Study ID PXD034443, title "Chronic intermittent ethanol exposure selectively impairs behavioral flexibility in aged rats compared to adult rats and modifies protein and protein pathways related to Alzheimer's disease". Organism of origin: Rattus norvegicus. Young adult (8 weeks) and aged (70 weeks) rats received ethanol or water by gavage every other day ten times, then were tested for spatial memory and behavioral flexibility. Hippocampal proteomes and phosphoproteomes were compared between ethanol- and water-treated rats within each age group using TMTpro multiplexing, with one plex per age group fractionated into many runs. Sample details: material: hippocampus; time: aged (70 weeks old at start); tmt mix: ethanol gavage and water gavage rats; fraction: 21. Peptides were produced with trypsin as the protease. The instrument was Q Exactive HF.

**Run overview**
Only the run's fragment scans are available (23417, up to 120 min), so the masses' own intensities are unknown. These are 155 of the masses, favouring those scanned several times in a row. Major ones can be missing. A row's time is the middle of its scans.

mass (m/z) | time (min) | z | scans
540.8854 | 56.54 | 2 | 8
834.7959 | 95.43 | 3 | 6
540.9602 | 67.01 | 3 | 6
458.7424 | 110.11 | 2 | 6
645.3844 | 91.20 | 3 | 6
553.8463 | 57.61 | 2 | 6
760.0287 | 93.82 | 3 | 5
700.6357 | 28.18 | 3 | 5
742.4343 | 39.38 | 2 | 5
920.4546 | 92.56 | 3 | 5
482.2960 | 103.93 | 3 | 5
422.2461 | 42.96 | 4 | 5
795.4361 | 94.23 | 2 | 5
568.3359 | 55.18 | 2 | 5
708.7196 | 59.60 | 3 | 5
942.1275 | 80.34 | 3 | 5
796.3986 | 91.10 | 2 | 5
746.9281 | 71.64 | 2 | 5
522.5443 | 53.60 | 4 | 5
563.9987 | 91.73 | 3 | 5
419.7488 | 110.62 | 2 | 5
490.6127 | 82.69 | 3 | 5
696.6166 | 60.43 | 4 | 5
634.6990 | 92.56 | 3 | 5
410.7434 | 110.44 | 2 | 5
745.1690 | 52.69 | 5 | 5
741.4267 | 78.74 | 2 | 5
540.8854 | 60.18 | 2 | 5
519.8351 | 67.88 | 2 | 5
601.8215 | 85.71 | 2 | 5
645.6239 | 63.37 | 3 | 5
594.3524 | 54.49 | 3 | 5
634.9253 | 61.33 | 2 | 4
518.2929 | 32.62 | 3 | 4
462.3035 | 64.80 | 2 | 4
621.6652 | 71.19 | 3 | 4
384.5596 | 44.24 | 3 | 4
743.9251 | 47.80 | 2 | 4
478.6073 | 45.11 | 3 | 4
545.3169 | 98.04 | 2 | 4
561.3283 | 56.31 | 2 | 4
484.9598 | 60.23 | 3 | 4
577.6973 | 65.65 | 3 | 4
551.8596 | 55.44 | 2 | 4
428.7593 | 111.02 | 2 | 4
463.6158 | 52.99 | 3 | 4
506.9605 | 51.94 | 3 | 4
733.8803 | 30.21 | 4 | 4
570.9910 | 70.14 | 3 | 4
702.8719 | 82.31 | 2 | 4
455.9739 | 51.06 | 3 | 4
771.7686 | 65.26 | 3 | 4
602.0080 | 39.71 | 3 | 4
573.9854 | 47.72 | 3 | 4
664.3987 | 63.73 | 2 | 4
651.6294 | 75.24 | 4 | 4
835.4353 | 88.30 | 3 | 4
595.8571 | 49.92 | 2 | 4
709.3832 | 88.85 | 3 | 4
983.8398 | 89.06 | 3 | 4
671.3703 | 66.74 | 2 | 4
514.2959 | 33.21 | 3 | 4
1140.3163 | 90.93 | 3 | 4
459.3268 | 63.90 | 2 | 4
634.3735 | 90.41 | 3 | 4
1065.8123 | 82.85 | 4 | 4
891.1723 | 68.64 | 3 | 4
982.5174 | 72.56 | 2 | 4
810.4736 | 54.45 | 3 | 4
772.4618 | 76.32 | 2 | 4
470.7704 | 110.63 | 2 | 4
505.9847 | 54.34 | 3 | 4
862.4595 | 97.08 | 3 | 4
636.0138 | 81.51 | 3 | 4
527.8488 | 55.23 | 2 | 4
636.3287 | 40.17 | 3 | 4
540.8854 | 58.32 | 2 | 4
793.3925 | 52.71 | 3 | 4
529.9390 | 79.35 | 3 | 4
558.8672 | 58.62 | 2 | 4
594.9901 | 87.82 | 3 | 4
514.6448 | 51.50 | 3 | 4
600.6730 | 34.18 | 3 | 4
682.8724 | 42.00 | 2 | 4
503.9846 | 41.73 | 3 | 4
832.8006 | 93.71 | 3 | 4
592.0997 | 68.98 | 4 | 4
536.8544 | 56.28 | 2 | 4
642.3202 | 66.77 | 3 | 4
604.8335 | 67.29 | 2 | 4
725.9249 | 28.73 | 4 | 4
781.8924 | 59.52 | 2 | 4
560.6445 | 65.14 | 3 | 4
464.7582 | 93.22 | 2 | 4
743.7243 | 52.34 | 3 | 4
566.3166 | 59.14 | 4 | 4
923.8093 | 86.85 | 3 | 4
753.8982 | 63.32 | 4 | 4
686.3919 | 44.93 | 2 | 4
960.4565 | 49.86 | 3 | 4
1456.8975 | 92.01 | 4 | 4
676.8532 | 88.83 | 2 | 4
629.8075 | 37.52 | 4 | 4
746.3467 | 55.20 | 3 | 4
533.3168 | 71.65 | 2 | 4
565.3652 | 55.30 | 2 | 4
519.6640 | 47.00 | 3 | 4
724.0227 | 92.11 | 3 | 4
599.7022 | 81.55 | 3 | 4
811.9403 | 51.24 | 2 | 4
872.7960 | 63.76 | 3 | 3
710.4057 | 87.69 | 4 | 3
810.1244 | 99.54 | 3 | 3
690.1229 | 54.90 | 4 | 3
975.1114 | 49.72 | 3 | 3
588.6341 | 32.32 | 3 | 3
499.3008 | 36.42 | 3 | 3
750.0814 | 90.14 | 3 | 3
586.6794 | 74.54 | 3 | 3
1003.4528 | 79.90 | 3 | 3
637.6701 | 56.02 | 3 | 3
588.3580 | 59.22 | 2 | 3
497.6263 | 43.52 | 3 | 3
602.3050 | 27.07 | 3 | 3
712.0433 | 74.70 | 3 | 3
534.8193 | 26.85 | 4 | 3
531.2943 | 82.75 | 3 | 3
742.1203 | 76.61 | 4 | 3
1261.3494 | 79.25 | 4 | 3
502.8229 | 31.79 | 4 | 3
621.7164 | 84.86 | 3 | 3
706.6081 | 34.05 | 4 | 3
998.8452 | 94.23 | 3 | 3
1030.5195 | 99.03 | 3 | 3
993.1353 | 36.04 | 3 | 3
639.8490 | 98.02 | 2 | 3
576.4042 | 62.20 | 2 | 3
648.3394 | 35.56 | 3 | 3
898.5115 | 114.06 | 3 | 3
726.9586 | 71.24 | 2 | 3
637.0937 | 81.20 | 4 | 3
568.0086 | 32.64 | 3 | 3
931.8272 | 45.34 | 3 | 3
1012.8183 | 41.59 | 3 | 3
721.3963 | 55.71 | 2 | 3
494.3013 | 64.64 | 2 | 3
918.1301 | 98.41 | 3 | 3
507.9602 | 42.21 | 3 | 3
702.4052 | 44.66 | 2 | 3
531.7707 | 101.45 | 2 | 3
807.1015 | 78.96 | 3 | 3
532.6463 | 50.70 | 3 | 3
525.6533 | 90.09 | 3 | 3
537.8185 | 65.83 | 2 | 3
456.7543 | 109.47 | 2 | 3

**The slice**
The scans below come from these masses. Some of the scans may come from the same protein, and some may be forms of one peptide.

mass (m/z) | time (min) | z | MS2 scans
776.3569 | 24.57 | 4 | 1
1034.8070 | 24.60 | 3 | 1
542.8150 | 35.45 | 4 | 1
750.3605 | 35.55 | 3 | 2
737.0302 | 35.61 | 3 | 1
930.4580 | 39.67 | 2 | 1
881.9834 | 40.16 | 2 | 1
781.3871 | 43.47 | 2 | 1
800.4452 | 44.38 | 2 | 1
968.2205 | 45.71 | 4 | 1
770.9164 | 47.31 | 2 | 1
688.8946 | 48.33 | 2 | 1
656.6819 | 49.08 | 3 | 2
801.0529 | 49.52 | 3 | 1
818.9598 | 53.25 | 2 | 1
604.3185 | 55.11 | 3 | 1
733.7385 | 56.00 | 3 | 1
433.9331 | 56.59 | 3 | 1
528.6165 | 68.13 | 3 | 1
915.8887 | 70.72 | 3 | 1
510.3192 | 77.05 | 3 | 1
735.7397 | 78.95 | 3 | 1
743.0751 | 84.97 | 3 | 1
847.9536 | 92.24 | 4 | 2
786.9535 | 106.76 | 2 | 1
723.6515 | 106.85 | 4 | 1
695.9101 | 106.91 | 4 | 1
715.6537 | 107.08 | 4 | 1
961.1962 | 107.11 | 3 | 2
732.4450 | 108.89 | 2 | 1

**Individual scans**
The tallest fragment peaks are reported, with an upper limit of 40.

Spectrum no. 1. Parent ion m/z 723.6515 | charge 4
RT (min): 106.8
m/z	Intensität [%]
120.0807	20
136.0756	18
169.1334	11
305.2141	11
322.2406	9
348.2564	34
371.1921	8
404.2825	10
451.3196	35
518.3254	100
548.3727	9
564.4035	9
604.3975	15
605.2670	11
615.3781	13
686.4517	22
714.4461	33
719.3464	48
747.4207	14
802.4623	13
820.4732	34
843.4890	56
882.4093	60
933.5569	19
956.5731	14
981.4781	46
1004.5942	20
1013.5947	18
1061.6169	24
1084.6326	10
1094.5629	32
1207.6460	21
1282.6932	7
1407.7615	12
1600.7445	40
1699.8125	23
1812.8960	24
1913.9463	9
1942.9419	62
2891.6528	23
Marked peaks: y5 719.3464; y6 +Y 882.4093; y7 +V 981.4781; y8 +I 1094.5629; y9 +L 1207.6460; y11 +SL 1407.7615; b1 +[+304.2071]-V 404.2825; b2 +N 518.3254; b3 +P 615.3781; b4 +V 714.4461; b5 +E 843.4890; b6 +I 956.5731; b7 +G 1013.5947; b8 +A 1084.6326; y4-NH3 605.2670; b10-H2O 1282.6932; a4 686.4517; int. EIGA 371.1921; imm. Y 136.0756; intact tag 305.2141
Candidates, best first: {"[+304.2071]-VNPVEIGAESLASLLIVYPW[+31.9898]TQR": "85%"}

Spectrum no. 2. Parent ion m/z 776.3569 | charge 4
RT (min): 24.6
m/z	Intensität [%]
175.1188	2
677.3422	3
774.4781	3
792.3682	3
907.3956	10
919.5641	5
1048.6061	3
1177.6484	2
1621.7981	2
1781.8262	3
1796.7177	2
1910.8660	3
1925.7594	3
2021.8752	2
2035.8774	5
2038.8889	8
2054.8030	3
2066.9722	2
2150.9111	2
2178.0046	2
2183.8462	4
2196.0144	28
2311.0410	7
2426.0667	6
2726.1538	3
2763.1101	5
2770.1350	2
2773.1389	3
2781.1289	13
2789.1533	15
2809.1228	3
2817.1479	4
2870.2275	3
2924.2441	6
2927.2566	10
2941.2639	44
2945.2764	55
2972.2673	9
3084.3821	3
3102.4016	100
Marked peaks: y1 +R 175.1188; y5 919.5641; y6 +E 1048.6061; y7 +E 1177.6484; y11 1621.7981; y12 +C[+57.0215] 1781.8262; y13 +E 1910.8660; y14 +R 2066.9722; y15 +E 2196.0144; y16 +D 2311.0410; y17 +D 2426.0667; b4 677.3422; b5 +D 792.3682; b6 +D 907.3956; b13 1796.7177; b14 +E 1925.7594; b15 +E 2054.8030; b16 +E 2183.8462; y4-NH3 774.4781; y15-H2O 2178.0046; precursor 3102.4016
Candidates, best first: {"[+304.2071]-AGEDDDEREC[+57.0215]GEEEEEQPSK[+304.2071]R": "99%"}

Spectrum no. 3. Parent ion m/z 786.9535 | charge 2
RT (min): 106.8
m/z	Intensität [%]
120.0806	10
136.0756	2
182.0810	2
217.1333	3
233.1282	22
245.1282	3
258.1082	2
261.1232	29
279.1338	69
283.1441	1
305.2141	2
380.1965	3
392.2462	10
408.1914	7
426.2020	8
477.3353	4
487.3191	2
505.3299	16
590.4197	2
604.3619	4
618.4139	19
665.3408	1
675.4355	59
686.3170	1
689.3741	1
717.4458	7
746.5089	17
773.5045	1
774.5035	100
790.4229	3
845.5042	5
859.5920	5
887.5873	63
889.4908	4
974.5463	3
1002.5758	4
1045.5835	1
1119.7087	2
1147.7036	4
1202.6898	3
Marked peaks: -
Candidates, best first: unknown

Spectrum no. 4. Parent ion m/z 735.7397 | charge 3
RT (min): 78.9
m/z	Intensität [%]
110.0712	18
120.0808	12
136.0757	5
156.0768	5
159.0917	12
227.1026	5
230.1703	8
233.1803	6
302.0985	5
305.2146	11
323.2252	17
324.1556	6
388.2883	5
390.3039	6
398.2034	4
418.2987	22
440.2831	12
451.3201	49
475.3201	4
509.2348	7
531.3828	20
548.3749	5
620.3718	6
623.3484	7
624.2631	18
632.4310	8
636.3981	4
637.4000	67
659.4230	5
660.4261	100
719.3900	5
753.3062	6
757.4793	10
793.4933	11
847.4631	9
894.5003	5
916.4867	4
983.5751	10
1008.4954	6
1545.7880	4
Marked peaks: y1 +K[+304.2071] 451.3201; y2 +W 637.4000; y4 +GV 793.4933; y11 1545.7880; b1 +[+304.2071]-I 418.2987; b2 +L 531.3828; b3 +E 660.4261; b4 +P 757.4793; b6 +PE 983.5751; y2-NH3 620.3718; a1 390.3039; a3 632.4310; int. EP 227.1026; int. DEG 302.0985; int. EPP 324.1556; int. PPEGQ 509.2348; int. PPEGQD 624.2631; imm. W 159.0917; intact tag 305.2146
Candidates, best first: {"[+304.2071]-ILEPPEGQDEGVWK[+304.2071]": "99%"}

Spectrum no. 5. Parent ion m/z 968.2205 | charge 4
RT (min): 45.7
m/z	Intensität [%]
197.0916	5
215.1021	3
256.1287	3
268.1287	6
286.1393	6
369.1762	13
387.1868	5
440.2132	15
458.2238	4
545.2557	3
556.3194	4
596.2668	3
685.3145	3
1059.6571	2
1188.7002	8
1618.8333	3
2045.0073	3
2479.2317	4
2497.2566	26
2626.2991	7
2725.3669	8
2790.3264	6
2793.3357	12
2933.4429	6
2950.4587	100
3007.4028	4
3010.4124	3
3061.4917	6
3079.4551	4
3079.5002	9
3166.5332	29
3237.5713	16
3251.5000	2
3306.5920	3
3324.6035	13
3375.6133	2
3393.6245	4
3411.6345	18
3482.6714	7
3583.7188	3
Marked peaks: y6 556.3194; y8 +AK[+304.2071] 1059.6571; y9 +E 1188.7002; y13 1618.8333; y17 2045.0073; y21 2497.2566; y22 +E 2626.2991; y23 +V 2725.3669; b2 +[+42.0106]-AT 215.1021; b3 +A 286.1393; b4 +T 387.1868; b5 +A 458.2238; b6 +S 545.2557; y21-H2O 2479.2317; y25-H2O 2933.4429; b2-H2O 197.0916; b3-H2O 268.1287; b4-H2O 369.1762; b5-H2O 440.2132; b8-H2O 685.3145
Candidates, best first: {"[+42.0106]-ATATASSASEPEVEPQARPEAEGEEDEAK[+304.2071]PAGVGR": "90%"}

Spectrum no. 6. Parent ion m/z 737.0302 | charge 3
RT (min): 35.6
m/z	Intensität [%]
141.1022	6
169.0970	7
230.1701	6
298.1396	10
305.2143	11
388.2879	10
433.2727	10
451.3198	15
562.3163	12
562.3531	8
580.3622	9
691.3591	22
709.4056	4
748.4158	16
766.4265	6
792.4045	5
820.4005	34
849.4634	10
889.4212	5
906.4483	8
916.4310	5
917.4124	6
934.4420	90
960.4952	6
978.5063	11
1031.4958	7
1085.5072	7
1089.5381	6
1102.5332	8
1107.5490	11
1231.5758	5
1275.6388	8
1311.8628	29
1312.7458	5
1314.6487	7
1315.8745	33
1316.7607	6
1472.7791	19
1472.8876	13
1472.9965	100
Marked peaks: -
Candidates, best first: no confident match

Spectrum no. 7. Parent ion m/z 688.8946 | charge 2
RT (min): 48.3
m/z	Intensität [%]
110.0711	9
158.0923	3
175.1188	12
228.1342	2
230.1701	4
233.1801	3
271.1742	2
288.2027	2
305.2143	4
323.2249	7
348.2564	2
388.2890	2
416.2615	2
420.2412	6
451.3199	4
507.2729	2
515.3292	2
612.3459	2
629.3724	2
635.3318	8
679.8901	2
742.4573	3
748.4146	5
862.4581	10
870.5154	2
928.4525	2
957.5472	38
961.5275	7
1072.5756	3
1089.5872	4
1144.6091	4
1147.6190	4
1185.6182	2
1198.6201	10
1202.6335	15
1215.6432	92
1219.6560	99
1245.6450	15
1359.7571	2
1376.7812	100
Marked peaks: y1 +R 175.1188; y2 +L 288.2027; y3 +Q 416.2615; y4 +V 515.3292; y5 +N 629.3724; y6 +L 742.4573; y7 +Q 870.5154; y8 +S 957.5472; b1 +[+304.2071]-D 420.2412; b2 +S 507.2729; b3 +Q 635.3318; b4 +L 748.4146; b5 +N 862.4581; b6 +V 961.5275; b7 +Q 1089.5872; y1-NH3 158.0923; y2-NH3 271.1742; y5-NH3 612.3459; precursor-H2O²⁺ 679.8901; precursor 1376.7812; intact tag 305.2143
Candidates, best first: {"[+304.2071]-DSQLNVQLR": "99%"}

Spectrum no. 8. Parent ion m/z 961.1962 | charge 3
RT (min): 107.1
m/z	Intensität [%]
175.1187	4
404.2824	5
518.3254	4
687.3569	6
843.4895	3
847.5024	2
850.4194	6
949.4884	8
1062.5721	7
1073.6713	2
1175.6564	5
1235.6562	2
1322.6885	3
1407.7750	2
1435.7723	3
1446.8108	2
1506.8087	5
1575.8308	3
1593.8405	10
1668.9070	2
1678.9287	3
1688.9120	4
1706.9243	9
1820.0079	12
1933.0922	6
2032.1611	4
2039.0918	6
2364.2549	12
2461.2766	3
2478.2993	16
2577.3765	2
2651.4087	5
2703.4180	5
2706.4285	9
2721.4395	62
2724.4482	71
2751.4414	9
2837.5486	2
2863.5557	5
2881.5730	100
Against scan 1, this peptide measures about 10.01 Da lighter. The peaks in common include that scan's b1, b2 and b5.
Marked peaks: y1 +R 175.1187; y5 687.3569; y6 +Y 850.4194; y7 +V 949.4884; y8 +I 1062.5721; y9 +L 1175.6564; y12 +ASL 1446.8108; y18 2039.0918; y21 +PVE 2364.2549; y22 +N 2478.2993; b1 +[+304.2071]-V 404.2824; b2 +N 518.3254; b5 +PVE 843.4895; b9 1235.6562; b10 +S 1322.6885; b11 +L 1435.7723; b12 +A 1506.8087; b13 +S 1593.8405; b14 +L 1706.9243; b15 +L 1820.0079; b16 +I 1933.0922; b17 +V 2032.1611; y22-NH3 2461.2766; b13-H2O 1575.8308; b14-H2O 1688.9120; a11 1407.7750; a14 1678.9287; precursor 2881.5730
Candidates, best first: {"[+304.2071]-VNPVEIGAESLASLLIVYPWTQR with a sodium ion in place of a proton (+21.982 Da) (unlocalised)": "90%"}

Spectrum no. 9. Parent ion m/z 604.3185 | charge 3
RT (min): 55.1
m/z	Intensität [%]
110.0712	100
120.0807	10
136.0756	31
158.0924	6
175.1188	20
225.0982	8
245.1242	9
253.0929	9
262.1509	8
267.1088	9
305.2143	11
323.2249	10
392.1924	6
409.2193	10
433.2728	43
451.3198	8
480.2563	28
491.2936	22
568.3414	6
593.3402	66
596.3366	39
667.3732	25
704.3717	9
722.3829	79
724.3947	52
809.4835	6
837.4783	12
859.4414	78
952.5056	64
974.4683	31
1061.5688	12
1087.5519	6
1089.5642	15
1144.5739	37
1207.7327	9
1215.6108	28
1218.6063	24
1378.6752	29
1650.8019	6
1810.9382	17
Marked peaks: y1 +R 175.1188; y2 +S 262.1509; y3 +F 409.2193; y4 +A 480.2563; y5 +L 593.3402; y6 +E 722.3829; y7 +H 859.4414; y8 +D 974.4683; y9 +L 1087.5519; y10 +G 1144.5739; y11 +A 1215.6108; y12 +Y 1378.6752; b1 +[+304.2071]-Q 433.2728; b2 +Y 596.3366; b3 +A 667.3732; b4 +G 724.3947; b5 +L 837.4783; b6 +D 952.5056; b7 +H 1089.5642; b8 +E 1218.6063; y1-NH3 158.0924; y2-NH3 245.1242; y3-NH3 392.1924; y6-H2O 704.3717; a2 568.3414; a5 809.4835; a7 1061.5688; precursor 1810.9382; int. DH-CO 225.0982; int. DH 253.0929; int. HE 267.1088; imm. H 110.0712; imm. F 120.0807; imm. Y 136.0756; intact tag 305.2143
Candidates, best first: {"[+304.2071]-QYAGLDHELAFSR": "99%"}

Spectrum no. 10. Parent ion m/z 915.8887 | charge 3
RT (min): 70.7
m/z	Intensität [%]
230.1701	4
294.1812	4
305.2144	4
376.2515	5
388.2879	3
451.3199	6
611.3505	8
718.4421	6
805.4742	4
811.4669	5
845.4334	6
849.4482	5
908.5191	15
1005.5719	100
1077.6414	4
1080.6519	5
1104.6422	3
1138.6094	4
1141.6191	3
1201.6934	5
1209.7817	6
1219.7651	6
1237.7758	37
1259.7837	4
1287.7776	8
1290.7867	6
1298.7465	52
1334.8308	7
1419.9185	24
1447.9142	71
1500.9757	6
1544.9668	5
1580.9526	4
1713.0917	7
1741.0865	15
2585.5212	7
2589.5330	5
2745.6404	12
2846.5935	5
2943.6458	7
Marked peaks: y1 +K[+304.2071] 451.3199; y2 +C[+57.0215] 611.3505; y4 +SI 811.4669; y5 +P 908.5191; y6 +P 1005.5719; y7 +V 1104.6422; y8 +P 1201.6934; y9 +P 1298.7465; b1 +[+304.2071]-A 376.2515; b5 718.4421; b6 +S 805.4742; b7 +K[+304.2071] 1237.7758; b8 +P 1334.8308; b9 +L 1447.9142; b10 +P 1544.9668; b12 +PV 1741.0865; b7-H2O 1219.7651; a7 1209.7817; a9 1419.9185; a12 1713.0917; precursor 2745.6404; int. PPV 294.1812; intact tag 305.2144
Candidates, best first: {"[+304.2071]-AATGISK[+304.2071]PLPPVPPSIC[+57.0215]K[+304.2071]": "99%"}

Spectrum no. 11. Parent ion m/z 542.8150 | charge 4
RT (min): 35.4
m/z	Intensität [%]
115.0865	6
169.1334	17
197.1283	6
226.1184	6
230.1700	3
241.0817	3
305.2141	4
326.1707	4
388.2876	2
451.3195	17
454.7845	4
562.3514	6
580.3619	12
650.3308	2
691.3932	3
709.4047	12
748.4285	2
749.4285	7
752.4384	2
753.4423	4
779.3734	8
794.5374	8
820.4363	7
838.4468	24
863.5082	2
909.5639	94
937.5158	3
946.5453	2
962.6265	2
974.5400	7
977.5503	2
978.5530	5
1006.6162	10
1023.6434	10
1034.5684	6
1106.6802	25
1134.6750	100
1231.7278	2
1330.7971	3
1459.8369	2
Marked peaks: y1 +K[+304.2071] 451.3195; y2 +E 580.3619; y3 +E 709.4047; y4 +E 838.4468; y5 +V 937.5158; y6 +P 1034.5684; b2 +[+304.2071]-GK[+304.2071] 794.5374; b3 +D 909.5639; b4 +P 1006.6162; b5 +Q 1134.6750; b6 +P 1231.7278; b7 +V 1330.7971; b8 +E 1459.8369; y2-H2O 562.3514; y3-H2O 691.3932; y4-H2O 820.4363; a5 1106.6802; int. PV-CO 169.1334; int. PV 197.1283; int. PQ 226.1184; int. PVE 326.1707; intact tag 305.2141
Candidates, best first: {"[+304.2071]-GK[+304.2071]DPQPVEEEK[+304.2071]": "99%"}

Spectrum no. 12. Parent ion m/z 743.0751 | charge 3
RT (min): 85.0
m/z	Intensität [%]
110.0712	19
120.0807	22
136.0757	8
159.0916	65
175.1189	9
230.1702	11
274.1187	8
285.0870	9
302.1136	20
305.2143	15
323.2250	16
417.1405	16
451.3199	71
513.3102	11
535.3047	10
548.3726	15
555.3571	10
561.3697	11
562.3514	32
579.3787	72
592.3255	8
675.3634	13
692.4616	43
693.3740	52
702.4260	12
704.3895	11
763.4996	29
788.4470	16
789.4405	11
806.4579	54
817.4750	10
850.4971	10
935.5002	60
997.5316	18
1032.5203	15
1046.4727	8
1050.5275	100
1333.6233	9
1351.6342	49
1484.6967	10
Marked peaks: y1 +K[+304.2071] 451.3199; y2 +Q 579.3787; y3 +I 692.4616; y4 +A 763.4996; b2 +[+304.2071]-TE 535.3047; b3 +G 592.3255; b4 +T 693.3740; b5 +L 806.4579; b6 +E 935.5002; b7 +D 1050.5275; b9 +WD 1351.6342; y2-H2O 561.3697; y2-NH3 562.3514; b4-H2O 675.3634; b5-H2O 788.4470; b7-H2O 1032.5203; b9-H2O 1333.6233; int. DW-CO 274.1187; int. DW 302.1136; int. DWD 417.1405; imm. W 159.0916; intact tag 305.2143
Candidates, best first: {"[+304.2071]-TEGTLEDWDLAIQK[+304.2071]": "99%"}

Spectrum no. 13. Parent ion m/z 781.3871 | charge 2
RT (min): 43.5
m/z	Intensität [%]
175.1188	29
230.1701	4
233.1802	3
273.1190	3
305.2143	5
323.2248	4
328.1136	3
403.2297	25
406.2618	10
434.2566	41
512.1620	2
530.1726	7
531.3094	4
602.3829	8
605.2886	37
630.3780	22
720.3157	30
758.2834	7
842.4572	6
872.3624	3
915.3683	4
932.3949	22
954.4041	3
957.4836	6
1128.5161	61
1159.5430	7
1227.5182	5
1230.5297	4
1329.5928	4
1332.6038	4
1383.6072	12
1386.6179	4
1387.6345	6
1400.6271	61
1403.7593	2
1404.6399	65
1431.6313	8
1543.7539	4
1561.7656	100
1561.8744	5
Marked peaks: y1 +R 175.1188; y3 +LD 403.2297; y5 +SD 605.2886; y6 +D 720.3157; y8 +PD 932.3949; y10 +PV 1128.5161; b1 +[+304.2071]-E 434.2566; b2 +P 531.3094; b3 +V 630.3780; b5 +PD 842.4572; b6 +D 957.4836; b8 +SD 1159.5430; y2-NH3 273.1190; y8-NH3 915.3683; a1 406.2618; a3 602.3829; precursor 1561.7656; int. PDD 328.1136; int. PDDSD 530.1726; intact tag 305.2143
Candidates, best first: {"[+304.2071]-EPVPDDSDLDR": "99%"}

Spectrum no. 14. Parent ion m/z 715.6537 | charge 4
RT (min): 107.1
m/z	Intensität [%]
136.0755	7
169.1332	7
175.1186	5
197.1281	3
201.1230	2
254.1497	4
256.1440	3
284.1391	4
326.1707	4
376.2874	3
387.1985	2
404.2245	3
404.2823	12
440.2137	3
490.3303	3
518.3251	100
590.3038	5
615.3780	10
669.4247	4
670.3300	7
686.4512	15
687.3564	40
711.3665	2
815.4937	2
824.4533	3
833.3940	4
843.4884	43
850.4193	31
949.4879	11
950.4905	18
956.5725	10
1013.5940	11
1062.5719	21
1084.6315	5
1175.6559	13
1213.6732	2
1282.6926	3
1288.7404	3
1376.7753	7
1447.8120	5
Compared with scan 8, the neutral mass is about 21.98 Da lighter. Recurring here: scan 8's b2, b5, y1, y5, y6, y7, y8 and y9. Shifted by that mass: that scan's b9 to 1213.6732.
Marked peaks: y1 +R 175.1186; y3 +TQ 404.2245; y4 +W 590.3038; y5 +P 687.3564; y6 +Y 850.4193; y7 +V 949.4879; y8 +I 1062.5719; y9 +L 1175.6559; y10 +L 1288.7404; b1 +[+304.2071]-V 404.2823; b2 +N 518.3251; b3 +P 615.3780; b5 +VE 843.4884; b6 +I 956.5725; b7 +G 1013.5940; b8 +A 1084.6315; b9 +E 1213.6732; y3-NH3 387.1985; y5-NH3 670.3300; y6-NH3 833.3940; b10-H2O 1282.6926; a1 376.2874; a2 490.3303; a5 815.4937; int. PV-CO 169.1332; int. PV 197.1281; int. SL 201.1230; int. PW-CO 256.1440; int. PW 284.1391; int. PVE 326.1707; int. NPVE 440.2137; imm. Y 136.0755
Candidates, best first: {"[+304.2071]-VNPVEIGAESLASLLIVYPWTQR": "99%"}

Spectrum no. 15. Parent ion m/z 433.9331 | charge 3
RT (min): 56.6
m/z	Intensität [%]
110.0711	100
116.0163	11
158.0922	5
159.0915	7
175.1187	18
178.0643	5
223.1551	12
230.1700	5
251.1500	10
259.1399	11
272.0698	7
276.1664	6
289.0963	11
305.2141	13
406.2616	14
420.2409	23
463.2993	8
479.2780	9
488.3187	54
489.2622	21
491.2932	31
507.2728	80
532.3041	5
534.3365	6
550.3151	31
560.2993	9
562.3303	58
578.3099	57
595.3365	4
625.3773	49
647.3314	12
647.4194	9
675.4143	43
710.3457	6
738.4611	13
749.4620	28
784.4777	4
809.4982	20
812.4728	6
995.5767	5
Marked peaks: y1 +R 175.1187; y2 +T 276.1664; y4 +IV 488.3187; y5 +H 625.3773; y6 +L 738.4611; y7 +A 809.4982; b1 +[+304.2071]-W 491.2932; b2 +A 562.3303; b3 +L 675.4143; b4 +H 812.4728; y1-NH3 158.0922; y2-NH3 259.1399; a1 463.2993; a2 534.3365; a3 647.4194; a4 784.4777; int. LH-CO 223.1551; int. LH 251.1500; imm. H 110.0711; imm. W 159.0915; intact tag 305.2141
Candidates, best first: {"[+304.2071]-WALHIVTR": "99%"}

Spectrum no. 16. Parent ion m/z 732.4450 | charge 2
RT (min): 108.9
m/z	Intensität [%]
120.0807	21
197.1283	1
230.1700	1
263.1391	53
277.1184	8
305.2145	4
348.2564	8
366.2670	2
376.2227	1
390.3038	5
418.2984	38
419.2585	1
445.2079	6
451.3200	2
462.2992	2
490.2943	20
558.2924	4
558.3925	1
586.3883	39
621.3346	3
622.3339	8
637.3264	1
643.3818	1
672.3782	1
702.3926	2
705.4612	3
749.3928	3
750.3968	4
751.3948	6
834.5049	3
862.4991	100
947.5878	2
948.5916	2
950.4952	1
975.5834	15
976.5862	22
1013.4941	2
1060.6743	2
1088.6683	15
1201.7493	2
Marked peaks: y2 +PF 263.1391; y3 +I 376.2227; b1 +[+304.2071]-L 418.2984; b3 +PA 586.3883; b5 +FE 862.4991; b6 +L 975.5834; b7 +L 1088.6683; b8 +I 1201.7493; a1 390.3038; a3 558.3925; a5 834.5049; a6 947.5878; a7 1060.6743; int. FE 277.1184; int. PAFE 445.2079; int. PAFEL 558.2924; imm. F 120.0807; intact tag 305.2145
Candidates, best first: {"[+304.2071]-LPAFELLIPF": "99%"}

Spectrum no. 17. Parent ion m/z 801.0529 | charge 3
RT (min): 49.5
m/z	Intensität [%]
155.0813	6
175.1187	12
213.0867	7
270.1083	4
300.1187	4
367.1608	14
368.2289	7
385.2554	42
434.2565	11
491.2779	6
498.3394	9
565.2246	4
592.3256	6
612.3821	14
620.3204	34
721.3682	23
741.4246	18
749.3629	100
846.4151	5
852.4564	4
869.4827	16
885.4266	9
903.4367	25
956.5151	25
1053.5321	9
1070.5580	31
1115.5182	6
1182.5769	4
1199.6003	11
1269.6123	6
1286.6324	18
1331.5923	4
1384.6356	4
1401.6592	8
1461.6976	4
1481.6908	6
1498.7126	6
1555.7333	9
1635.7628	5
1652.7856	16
Marked peaks: y1 +R 175.1187; y3 +PL 385.2554; y4 +L 498.3394; y5 +N 612.3821; y6 +E 741.4246; y7 +Q 869.4827; y8 +S 956.5151; y9 +N 1070.5580; y10 +E 1199.6003; y11 +S 1286.6324; y12 +D 1401.6592; y13 +P 1498.7126; y14 +G 1555.7333; y15 +P 1652.7856; b1 +[+304.2071]-E 434.2565; b2 +G 491.2779; b3 +E 620.3204; b4 +E 749.3629; b5 +P 846.4151; b6 +G 903.4367; b8 +PD 1115.5182; b10 +SE 1331.5923; y3-NH3 368.2289; y7-NH3 852.4564; y9-NH3 1053.5321; y10-NH3 1182.5769; y11-NH3 1269.6123; y12-NH3 1384.6356; y13-NH3 1481.6908; y15-NH3 1635.7628; b6-H2O 885.4266; a3 592.3256; a4 721.3682; int. PG 155.0813; int. PD 213.0867; int. GPD 270.1083; int. PDS 300.1187; int. PGPD 367.1608
Candidates, best first: {"[+304.2071]-EGEEPGPDSENSQENLPLR": "99%"}

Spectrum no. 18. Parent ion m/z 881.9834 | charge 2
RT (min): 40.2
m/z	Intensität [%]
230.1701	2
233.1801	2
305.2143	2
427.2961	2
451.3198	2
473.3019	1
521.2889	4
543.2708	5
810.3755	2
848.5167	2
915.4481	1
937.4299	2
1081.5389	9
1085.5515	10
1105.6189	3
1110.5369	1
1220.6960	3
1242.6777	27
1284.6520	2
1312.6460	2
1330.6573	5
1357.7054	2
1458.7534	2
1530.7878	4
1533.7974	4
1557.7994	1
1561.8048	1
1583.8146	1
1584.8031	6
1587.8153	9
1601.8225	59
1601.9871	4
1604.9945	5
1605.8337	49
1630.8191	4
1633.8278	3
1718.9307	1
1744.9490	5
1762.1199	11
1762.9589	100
Marked peaks: y1 +K[+304.2071] 451.3198; y7 1105.6189; y8 +H 1242.6777; y9 +D 1357.7054; b2 +[+304.2071]-TD 521.2889; b6 937.4299; b9 +IVY 1312.6460; a9 1284.6520; precursor 1762.9589; intact tag 305.2143
Candidates, best first: {"[+304.2071]-TDHGAEIVYK[+304.2071] with a sodium ion in place of a proton (+21.982 Da); the site is not settled": "40%"}

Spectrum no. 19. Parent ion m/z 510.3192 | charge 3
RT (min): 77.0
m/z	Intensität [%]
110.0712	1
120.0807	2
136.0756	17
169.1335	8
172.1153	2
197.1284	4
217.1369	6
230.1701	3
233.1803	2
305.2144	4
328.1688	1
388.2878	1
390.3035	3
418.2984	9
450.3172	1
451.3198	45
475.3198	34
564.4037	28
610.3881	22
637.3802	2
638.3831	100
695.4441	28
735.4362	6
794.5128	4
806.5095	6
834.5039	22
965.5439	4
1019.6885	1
Marked peaks: y1 +K[+304.2071] 451.3198; y2 +I 564.4037; y3 +M 695.4441; y4 +V 794.5128; b1 +[+304.2071]-I 418.2984; b2 +G 475.3198; b3 +Y 638.3831; b4 +P 735.4362; b5 +V 834.5039; b6 +M 965.5439; a1 390.3035; a3 610.3881; a5 806.5095; int. PV-CO 169.1335; int. PV 197.1284; int. PVM 328.1688; imm. Y 136.0756; intact tag 305.2144
Candidates, best first: {"[+304.2071]-IGYPVMIK[+304.2071]": "99%"}

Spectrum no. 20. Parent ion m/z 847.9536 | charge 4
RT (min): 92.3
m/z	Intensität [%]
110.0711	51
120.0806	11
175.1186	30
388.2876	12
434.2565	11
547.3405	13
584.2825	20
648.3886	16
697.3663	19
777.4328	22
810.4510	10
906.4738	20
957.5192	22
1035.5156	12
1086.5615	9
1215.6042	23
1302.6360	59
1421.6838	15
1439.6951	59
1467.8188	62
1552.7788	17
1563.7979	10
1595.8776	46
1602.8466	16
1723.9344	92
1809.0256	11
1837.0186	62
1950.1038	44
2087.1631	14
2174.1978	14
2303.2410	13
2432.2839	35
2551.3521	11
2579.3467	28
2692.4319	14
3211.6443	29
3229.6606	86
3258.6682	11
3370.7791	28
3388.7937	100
Marked peaks: y1 +R 175.1186; y4 +FFD 584.2825; y5 +I 697.3663; y6 +L 810.4510; y7 +F 957.5192; y8 +E 1086.5615; y9 +E 1215.6042; y10 +S 1302.6360; y11 +H 1439.6951; y12 +L 1552.7788; b1 +[+304.2071]-E 434.2565; b2 +L 547.3405; b3 +T 648.3886; b4 +E 777.4328; b5 +E 906.4738; b6 +E 1035.5156; b7 +K[+304.2071] 1467.8188; b8 +Q 1595.8776; b9 +Q 1723.9344; b10 +I 1837.0186; b11 +L 1950.1038; b12 +H 2087.1631; b13 +S 2174.1978; b14 +E 2303.2410; b15 +E 2432.2839; b16 +F 2579.3467; b17 +L 2692.4319; y11-H2O 1421.6838; a10 1809.0256; a16 2551.3521; precursor 3388.7937; imm. H 110.0711; imm. F 120.0806
Candidates, best first: {"[+304.2071]-ELTEEEK[+304.2071]QQILHSEEFLIFFDR": "99%"}

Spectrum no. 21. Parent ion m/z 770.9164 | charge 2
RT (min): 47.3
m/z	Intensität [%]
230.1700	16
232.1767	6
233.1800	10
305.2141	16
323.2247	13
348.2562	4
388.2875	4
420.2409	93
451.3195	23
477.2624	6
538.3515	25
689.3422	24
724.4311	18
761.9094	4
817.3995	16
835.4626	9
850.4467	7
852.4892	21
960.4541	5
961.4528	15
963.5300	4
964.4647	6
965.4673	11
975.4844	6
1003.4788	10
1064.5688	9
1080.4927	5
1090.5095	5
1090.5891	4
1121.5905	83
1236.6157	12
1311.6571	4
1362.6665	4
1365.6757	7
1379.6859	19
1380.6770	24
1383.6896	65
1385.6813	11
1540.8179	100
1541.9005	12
Marked peaks: y1 +K[+304.2071] 451.3195; y2 +S 538.3515; y3 +W 724.4311; y7 1121.5905; b1 +[+304.2071]-D 420.2409; b5 817.3995; b6 +W 1003.4788; b7 +S 1090.5095; a6 975.4844; precursor-H2O²⁺ 761.9094; precursor 1540.8179; intact tag 305.2141
Candidates, best first: {"[+304.2071]-DPENGWSK[+304.2071]": "95%"}

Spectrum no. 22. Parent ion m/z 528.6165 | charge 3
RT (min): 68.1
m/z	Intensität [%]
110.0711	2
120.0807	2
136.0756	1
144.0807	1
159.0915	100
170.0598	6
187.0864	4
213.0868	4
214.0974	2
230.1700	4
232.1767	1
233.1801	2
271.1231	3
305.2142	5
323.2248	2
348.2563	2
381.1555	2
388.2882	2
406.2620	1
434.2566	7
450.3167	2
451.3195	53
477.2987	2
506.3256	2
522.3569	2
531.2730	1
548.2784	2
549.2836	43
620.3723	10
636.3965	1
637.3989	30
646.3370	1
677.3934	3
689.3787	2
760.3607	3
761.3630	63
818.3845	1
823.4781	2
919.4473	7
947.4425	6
Marked peaks: y1 +K[+304.2071] 451.3195; y2 +W 637.3989; y3 +W 823.4781; b1 +[+304.2071]-E 434.2566; b2 +D 549.2836; b3 +P 646.3370; b4 +D 761.3630; b5 +W 947.4425; y2-NH3 620.3723; b2-H2O 531.2730; a1 406.2620; a5 919.4473; int. DP 213.0868; imm. W 159.0915; intact tag 305.2142
Candidates, best first: {"[+304.2071]-EDPDWWK[+304.2071]": "99%"}

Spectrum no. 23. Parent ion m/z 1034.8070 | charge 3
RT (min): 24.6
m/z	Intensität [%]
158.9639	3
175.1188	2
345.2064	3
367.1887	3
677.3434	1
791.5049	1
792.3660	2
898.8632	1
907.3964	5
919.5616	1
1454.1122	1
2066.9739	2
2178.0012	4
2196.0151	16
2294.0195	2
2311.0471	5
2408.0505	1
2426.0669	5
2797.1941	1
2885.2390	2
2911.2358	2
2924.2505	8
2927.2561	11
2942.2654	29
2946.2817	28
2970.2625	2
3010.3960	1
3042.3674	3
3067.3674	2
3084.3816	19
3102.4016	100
The same neutral mass as scan 2, at another charge and at about the same time. Shared peaks include that scan's b5, b6, y1, y5, y14, y15, y16 and y17.
Marked peaks: y1 +R 175.1188; y4 +PSK[+304.2071] 791.5049; y5 +Q 919.5616; y14 2066.9739; y15 +E 2196.0151; y16 +D 2311.0471; y17 +D 2426.0669; b4 677.3434; b5 +D 792.3660; b6 +D 907.3964; b13²⁺ 898.8632; y15-H2O 2178.0012; y16-NH3 2294.0195; y17-H2O 2408.0505; precursor 3102.4016
Candidates, best first: {"[+304.2071]-AGEDDDEREC[+57.0215]GEEEEEQPSK[+304.2071]R": "90%"}

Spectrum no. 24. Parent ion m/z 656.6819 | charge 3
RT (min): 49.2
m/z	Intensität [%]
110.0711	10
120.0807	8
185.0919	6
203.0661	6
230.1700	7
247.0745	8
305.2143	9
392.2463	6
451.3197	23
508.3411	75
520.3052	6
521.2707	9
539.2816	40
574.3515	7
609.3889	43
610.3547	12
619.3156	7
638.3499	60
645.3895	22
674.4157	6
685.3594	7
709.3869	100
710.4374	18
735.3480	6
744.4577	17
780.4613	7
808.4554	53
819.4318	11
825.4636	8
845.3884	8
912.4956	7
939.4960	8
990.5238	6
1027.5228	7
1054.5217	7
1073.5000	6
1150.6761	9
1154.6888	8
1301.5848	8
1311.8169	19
Marked peaks: y6 619.3156; y8 +SL 819.4318; b1 +[+304.2071]-S 392.2463; b2 +Q 520.3052; intact tag 305.2143
Candidates, best first: {"[+304.2071]-SQISADSGVSLASASQR": "90%"}

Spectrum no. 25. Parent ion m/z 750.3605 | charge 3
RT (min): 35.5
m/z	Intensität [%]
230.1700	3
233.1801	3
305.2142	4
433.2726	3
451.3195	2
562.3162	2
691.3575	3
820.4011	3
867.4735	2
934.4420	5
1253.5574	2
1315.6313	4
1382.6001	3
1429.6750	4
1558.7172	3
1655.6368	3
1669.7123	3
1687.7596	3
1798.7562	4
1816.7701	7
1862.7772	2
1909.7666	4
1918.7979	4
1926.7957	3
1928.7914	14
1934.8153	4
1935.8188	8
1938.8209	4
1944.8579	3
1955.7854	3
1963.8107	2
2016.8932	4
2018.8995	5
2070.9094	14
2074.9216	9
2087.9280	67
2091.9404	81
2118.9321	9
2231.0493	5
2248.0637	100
Marked peaks: y1 +K[+304.2071] 451.3195; y5 867.4735; y9 1315.6313; y10 +N 1429.6750; y11 +E 1558.7172; y12 +E 1687.7596; b1 +[+304.2071]-Q 433.2726; b2 +E 562.3162; b3 +E 691.3575; b4 +E 820.4011; b5 +N 934.4420; b8 +PAE[+21.9819] 1253.5574; b9 +E 1382.6001; b12 +TGE 1669.7123; b13 +E 1798.7562; intact tag 305.2142
Candidates, best first: {"[+304.2071]-QEEENPAEETGEEK[+304.2071] + a sodium ion in place of a proton (+21.982 Da) (site open)": "40%"}

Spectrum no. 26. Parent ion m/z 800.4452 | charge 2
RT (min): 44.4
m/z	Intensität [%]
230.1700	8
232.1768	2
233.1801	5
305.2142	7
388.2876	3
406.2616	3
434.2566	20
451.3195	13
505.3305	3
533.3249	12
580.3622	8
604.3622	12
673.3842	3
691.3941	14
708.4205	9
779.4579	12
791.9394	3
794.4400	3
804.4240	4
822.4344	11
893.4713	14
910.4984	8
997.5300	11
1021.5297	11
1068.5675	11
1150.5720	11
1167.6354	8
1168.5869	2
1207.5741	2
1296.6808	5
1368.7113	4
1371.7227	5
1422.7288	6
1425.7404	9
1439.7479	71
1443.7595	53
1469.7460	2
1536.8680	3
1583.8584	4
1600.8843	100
Marked peaks: -
Candidates, best first: not identified

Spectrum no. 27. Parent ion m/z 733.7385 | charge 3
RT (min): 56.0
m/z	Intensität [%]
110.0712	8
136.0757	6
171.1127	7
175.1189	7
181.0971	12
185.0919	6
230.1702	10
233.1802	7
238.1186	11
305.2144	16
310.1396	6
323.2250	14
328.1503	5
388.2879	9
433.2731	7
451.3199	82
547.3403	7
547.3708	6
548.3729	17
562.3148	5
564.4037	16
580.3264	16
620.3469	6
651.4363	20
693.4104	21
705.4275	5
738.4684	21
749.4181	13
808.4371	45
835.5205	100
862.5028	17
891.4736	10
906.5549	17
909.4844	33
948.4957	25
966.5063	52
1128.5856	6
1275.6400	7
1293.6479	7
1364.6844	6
Marked peaks: y1 +K[+304.2071] 451.3199; y2 +L 564.4037; y3 +S 651.4363; y4 +S 738.4684; y5 +P 835.5205; y6 +A 906.5549; b3 +[+304.2071]-STS 580.3264; b4 +I 693.4104; b5 +D 808.4371; b6 +T 909.4844; b7 +G 966.5063; b10 +PTE 1293.6479; b11 +A 1364.6844; b3-H2O 562.3148; b6-H2O 891.4736; b7-H2O 948.4957; b10-H2O 1275.6400; int. PS 185.0919; int. PTE-H2O 310.1396; int. PTE 328.1503; intact tag 305.2144
Candidates, best first: {"[+304.2071]-STSIDTGPTEAPSSLK[+304.2071]": "99%"}

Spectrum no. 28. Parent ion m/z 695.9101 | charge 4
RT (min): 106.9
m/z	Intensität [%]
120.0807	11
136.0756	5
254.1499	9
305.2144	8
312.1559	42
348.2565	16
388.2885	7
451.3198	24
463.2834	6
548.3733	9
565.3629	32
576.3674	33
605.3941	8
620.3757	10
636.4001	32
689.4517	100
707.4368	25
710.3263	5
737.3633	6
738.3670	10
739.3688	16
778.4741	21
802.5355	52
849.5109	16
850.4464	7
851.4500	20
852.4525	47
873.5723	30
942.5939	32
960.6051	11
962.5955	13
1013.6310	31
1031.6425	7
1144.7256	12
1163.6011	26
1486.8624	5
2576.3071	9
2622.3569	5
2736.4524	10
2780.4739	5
Marked peaks: y1 +K[+304.2071] 451.3198; y2 +N 565.3629; y3 +A 636.4001; y4 +A 707.4368; y5 +A 778.4741; y6 +A 849.5109; y7 +L 962.5955; b2 +[+304.2071]-SA 463.2834; b3 +I 576.3674; b4 +L 689.4517; b5 +L 802.5355; b6 +A 873.5723; b7 +S 960.6051; b8 +A 1031.6425; b9 +L 1144.7256; b7-H2O 942.5939; b8-H2O 1013.6310; b12-H2O 1486.8624; a3 548.3733; intact tag 305.2144
Candidates, best first: {"[+304.2071]-SAILLASALC[+57.0215]TVGSAVLAAAANK[+304.2071]": "99%"}

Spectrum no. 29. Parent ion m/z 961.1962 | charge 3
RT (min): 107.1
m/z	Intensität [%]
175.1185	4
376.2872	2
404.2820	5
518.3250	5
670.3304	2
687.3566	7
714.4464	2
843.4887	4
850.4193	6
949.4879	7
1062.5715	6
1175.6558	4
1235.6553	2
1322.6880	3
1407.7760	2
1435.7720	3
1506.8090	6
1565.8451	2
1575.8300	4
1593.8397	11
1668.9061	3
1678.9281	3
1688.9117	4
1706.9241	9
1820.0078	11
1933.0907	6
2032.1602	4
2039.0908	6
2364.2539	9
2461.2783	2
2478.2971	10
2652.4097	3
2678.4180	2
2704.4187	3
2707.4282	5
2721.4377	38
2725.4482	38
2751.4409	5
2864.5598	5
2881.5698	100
Same precursor as scan 8 and at about the same time. Shared peaks include scan 8's y5, y6, y7, y8, y9, y18, y21 and y22.
Marked peaks: y1 +R 175.1185; y5 687.3566; y6 +Y 850.4193; y7 +V 949.4879; y8 +I 1062.5715; y9 +L 1175.6558; y18 2039.0908; y21 +PVE 2364.2539; y22 +N 2478.2971; b1 +[+304.2071]-V 404.2820; b2 +N 518.3250; b4 +PV 714.4464; b5 +E 843.4887; b9 1235.6553; b10 +S 1322.6880; b11 +L 1435.7720; b12 +A 1506.8090; b13 +S 1593.8397; b14 +L 1706.9241; b15 +L 1820.0078; b16 +I 1933.0907; b17 +V 2032.1602; y5-NH3 670.3304; y22-NH3 2461.2783; b13-H2O 1575.8300; b14-H2O 1688.9117; a1 376.2872; a11 1407.7760; a13 1565.8451; a14 1678.9281; precursor 2881.5698
Candidates, best first: {"[+304.2071]-VNPVEIGAESLASLLIVYPWTQR with a sodium ion in place of a proton (+21.982 Da); the site is not settled": "90%"}

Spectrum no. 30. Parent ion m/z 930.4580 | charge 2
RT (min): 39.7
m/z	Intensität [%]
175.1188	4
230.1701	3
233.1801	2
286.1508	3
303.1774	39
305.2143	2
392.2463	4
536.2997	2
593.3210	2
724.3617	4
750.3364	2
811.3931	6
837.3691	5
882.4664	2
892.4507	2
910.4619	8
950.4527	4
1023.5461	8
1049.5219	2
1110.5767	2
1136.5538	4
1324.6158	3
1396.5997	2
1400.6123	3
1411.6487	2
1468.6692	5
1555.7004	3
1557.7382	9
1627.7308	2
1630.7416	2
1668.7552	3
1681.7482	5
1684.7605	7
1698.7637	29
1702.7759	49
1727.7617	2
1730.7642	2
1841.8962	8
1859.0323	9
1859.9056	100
Marked peaks: y1 +R 175.1188; y2 +Q 303.1774; y7 750.3364; y8 +S 837.3691; y9 +I 950.4527; y10 +V 1049.5219; y11 +S 1136.5538; y13 +GM 1324.6158; y14 +S 1411.6487; y15 +G 1468.6692; b1 +[+304.2071]-S 392.2463; b3 +GS 536.2997; b4 +G 593.3210; b5 +M 724.3617; b6 +S 811.3931; b7 +V 910.4619; b8 +I 1023.5461; b9 +S 1110.5767; b14 1557.7382; y2-NH3 286.1508; b7-H2O 892.4507; b15-NH3 1668.7552; a7 882.4664; precursor 1859.9056; intact tag 305.2143
Candidates, best first: {"[+304.2071]-SGSGMSVISSSSADQR": "99%"}

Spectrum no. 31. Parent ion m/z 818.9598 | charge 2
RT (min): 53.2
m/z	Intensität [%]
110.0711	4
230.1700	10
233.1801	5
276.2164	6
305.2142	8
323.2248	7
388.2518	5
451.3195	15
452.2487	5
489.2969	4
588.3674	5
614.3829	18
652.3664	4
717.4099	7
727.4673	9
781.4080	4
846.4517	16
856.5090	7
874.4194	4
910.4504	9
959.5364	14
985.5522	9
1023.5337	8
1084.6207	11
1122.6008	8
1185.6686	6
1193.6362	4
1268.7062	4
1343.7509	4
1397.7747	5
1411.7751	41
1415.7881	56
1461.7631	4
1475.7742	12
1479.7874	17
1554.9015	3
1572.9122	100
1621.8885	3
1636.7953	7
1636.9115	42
Marked peaks: y1 +K[+304.2071] 451.3195; y2 +Y 614.3829; y3 +I 727.4673; y4 +E 856.5090; y5 +E 985.5522; y6 +V 1084.6207; y7 +T 1185.6686; b1 +[+304.2071]-M[+15.9949] 452.2487; b3 +TV 652.3664; b4 +E 781.4080; b5 +E 910.4504; b6 +I 1023.5337; b2-CH4SO 489.2969; b3-CH4SO 588.3674; b4-CH4SO 717.4099; b5-CH4SO 846.4517; b6-CH4SO 959.5364; b7-CH4SO 1122.6008; precursor 1636.9115; intact tag 305.2142
Candidates, best first: {"[+304.2071]-M[+15.9949]TVEEIYK[+304.2071]": "99%"}

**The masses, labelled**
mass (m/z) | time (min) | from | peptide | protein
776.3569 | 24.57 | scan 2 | [+304.2071]-AGEDDDEREC[+57.0215]GEEEEEQPSK[+304.2071]R | Sart3
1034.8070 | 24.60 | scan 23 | [+304.2071]-AGEDDDEREC[+57.0215]GEEEEEQPSK[+304.2071]R | Sart3
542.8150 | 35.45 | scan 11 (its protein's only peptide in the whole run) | [+304.2071]-GK[+304.2071]DPQPVEEEK[+304.2071] | Smim12 (rests on one peptide)
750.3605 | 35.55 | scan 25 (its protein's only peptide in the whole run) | [+304.2071]-QEEENPAEETGEEK[+304.2071] with a sodium ion in place of a proton (+21.982 Da); the site is not settled (only a guess) | Ensa, if the peptide is right (rests on one peptide)
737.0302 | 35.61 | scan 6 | unlabelled | -
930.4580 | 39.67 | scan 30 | [+304.2071]-SGSGMSVISSSSADQR | Itsn1
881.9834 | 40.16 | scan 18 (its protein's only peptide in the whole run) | [+304.2071]-TDHGAEIVYK[+304.2071] plus a sodium ion in place of a proton (+21.982 Da), site not determined (only a guess) | Mapt, if the peptide is right (rests on one peptide)
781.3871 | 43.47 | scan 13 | [+304.2071]-EPVPDDSDLDR | Dync1i1
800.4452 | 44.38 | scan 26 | unlabelled | -
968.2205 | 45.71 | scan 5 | [+42.0106]-ATATASSASEPEVEPQARPEAEGEEDEAK[+304.2071]PAGVGR | Sart3
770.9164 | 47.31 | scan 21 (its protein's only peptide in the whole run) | [+304.2071]-DPENGWSK[+304.2071] | Klhl31 (rests on one peptide)
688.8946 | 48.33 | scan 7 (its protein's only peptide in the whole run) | [+304.2071]-DSQLNVQLR | Dennd5b (rests on one peptide)
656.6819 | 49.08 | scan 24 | [+304.2071]-SQISADSGVSLASASQR | Madd
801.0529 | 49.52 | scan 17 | [+304.2071]-EGEEPGPDSENSQENLPLR | Madd
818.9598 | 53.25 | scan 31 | [+304.2071]-M[+15.9949]TVEEIYK[+304.2071] | Flot1
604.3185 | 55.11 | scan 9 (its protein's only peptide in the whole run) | [+304.2071]-QYAGLDHELAFSR | Sigmar1 (rests on one peptide)
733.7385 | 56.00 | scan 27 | [+304.2071]-STSIDTGPTEAPSSLK[+304.2071] | Itsn1
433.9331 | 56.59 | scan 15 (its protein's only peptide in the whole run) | [+304.2071]-WALHIVTR | Ipo8 (rests on one peptide)
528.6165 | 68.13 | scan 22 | [+304.2071]-EDPDWWK[+304.2071] | Itsn1
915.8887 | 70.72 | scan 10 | [+304.2071]-AATGISK[+304.2071]PLPPVPPSIC[+57.0215]K[+304.2071] | Madd
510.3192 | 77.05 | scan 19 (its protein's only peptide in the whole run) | [+304.2071]-IGYPVMIK[+304.2071] | Pcca (or a close relative) (rests on one peptide)
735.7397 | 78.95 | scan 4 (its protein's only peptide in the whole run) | [+304.2071]-ILEPPEGQDEGVWK[+304.2071] | Mob4 (rests on one peptide)
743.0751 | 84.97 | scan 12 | [+304.2071]-TEGTLEDWDLAIQK[+304.2071] | Sart3
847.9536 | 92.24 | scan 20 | [+304.2071]-ELTEEEK[+304.2071]QQILHSEEFLIFFDR | Dync1i1
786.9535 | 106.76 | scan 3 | unlabelled | -
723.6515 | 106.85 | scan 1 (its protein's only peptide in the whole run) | [+304.2071]-VNPVEIGAESLASLLIVYPW[+31.9898]TQR | Hbb-b1 (rests on one peptide)
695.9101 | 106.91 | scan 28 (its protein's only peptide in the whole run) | [+304.2071]-SAILLASALC[+57.0215]TVGSAVLAAAANK[+304.2071] | Slc2a13 (rests on one peptide)
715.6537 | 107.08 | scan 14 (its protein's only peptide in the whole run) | [+304.2071]-VNPVEIGAESLASLLIVYPWTQR | Hbb-b1 (rests on one peptide)
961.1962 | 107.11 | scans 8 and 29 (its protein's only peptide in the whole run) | [+304.2071]-VNPVEIGAESLASLLIVYPWTQR plus a sodium ion in place of a proton (+21.982 Da), site not determined | Hbb-b1 (rests on one peptide)
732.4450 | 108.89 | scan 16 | [+304.2071]-LPAFELLIPF | Nlrx1

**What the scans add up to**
- Scans 2, 5, 12 and 23: 3 peptides of Spliceosome associated factor 3, U4/U6 recycling protein (Sart3, D3ZAS8). These scans cover residues 2-36, 572-585 and 641-661 of its 978 residues.
- Scans 10, 17 and 24: 3 peptides of MAP kinase-activating death domain protein (Madd, O08873). These scans cover residues 680-698, 730-747 and 1118-1134 of its 1602 residues.
- Scans 13 and 20: 2 peptides of Cytoplasmic dynein 1 intermediate chain 1 (Dync1i1, Q63100). These scans cover residues 44-54 and 213-234 of its 643 residues.
- Scans 22, 27 and 30: 3 peptides of Intersectin-1 (Itsn1, Q9WVE9). These scans cover residues 313-328, 968-983 and 1180-1186 of its 1713 residues.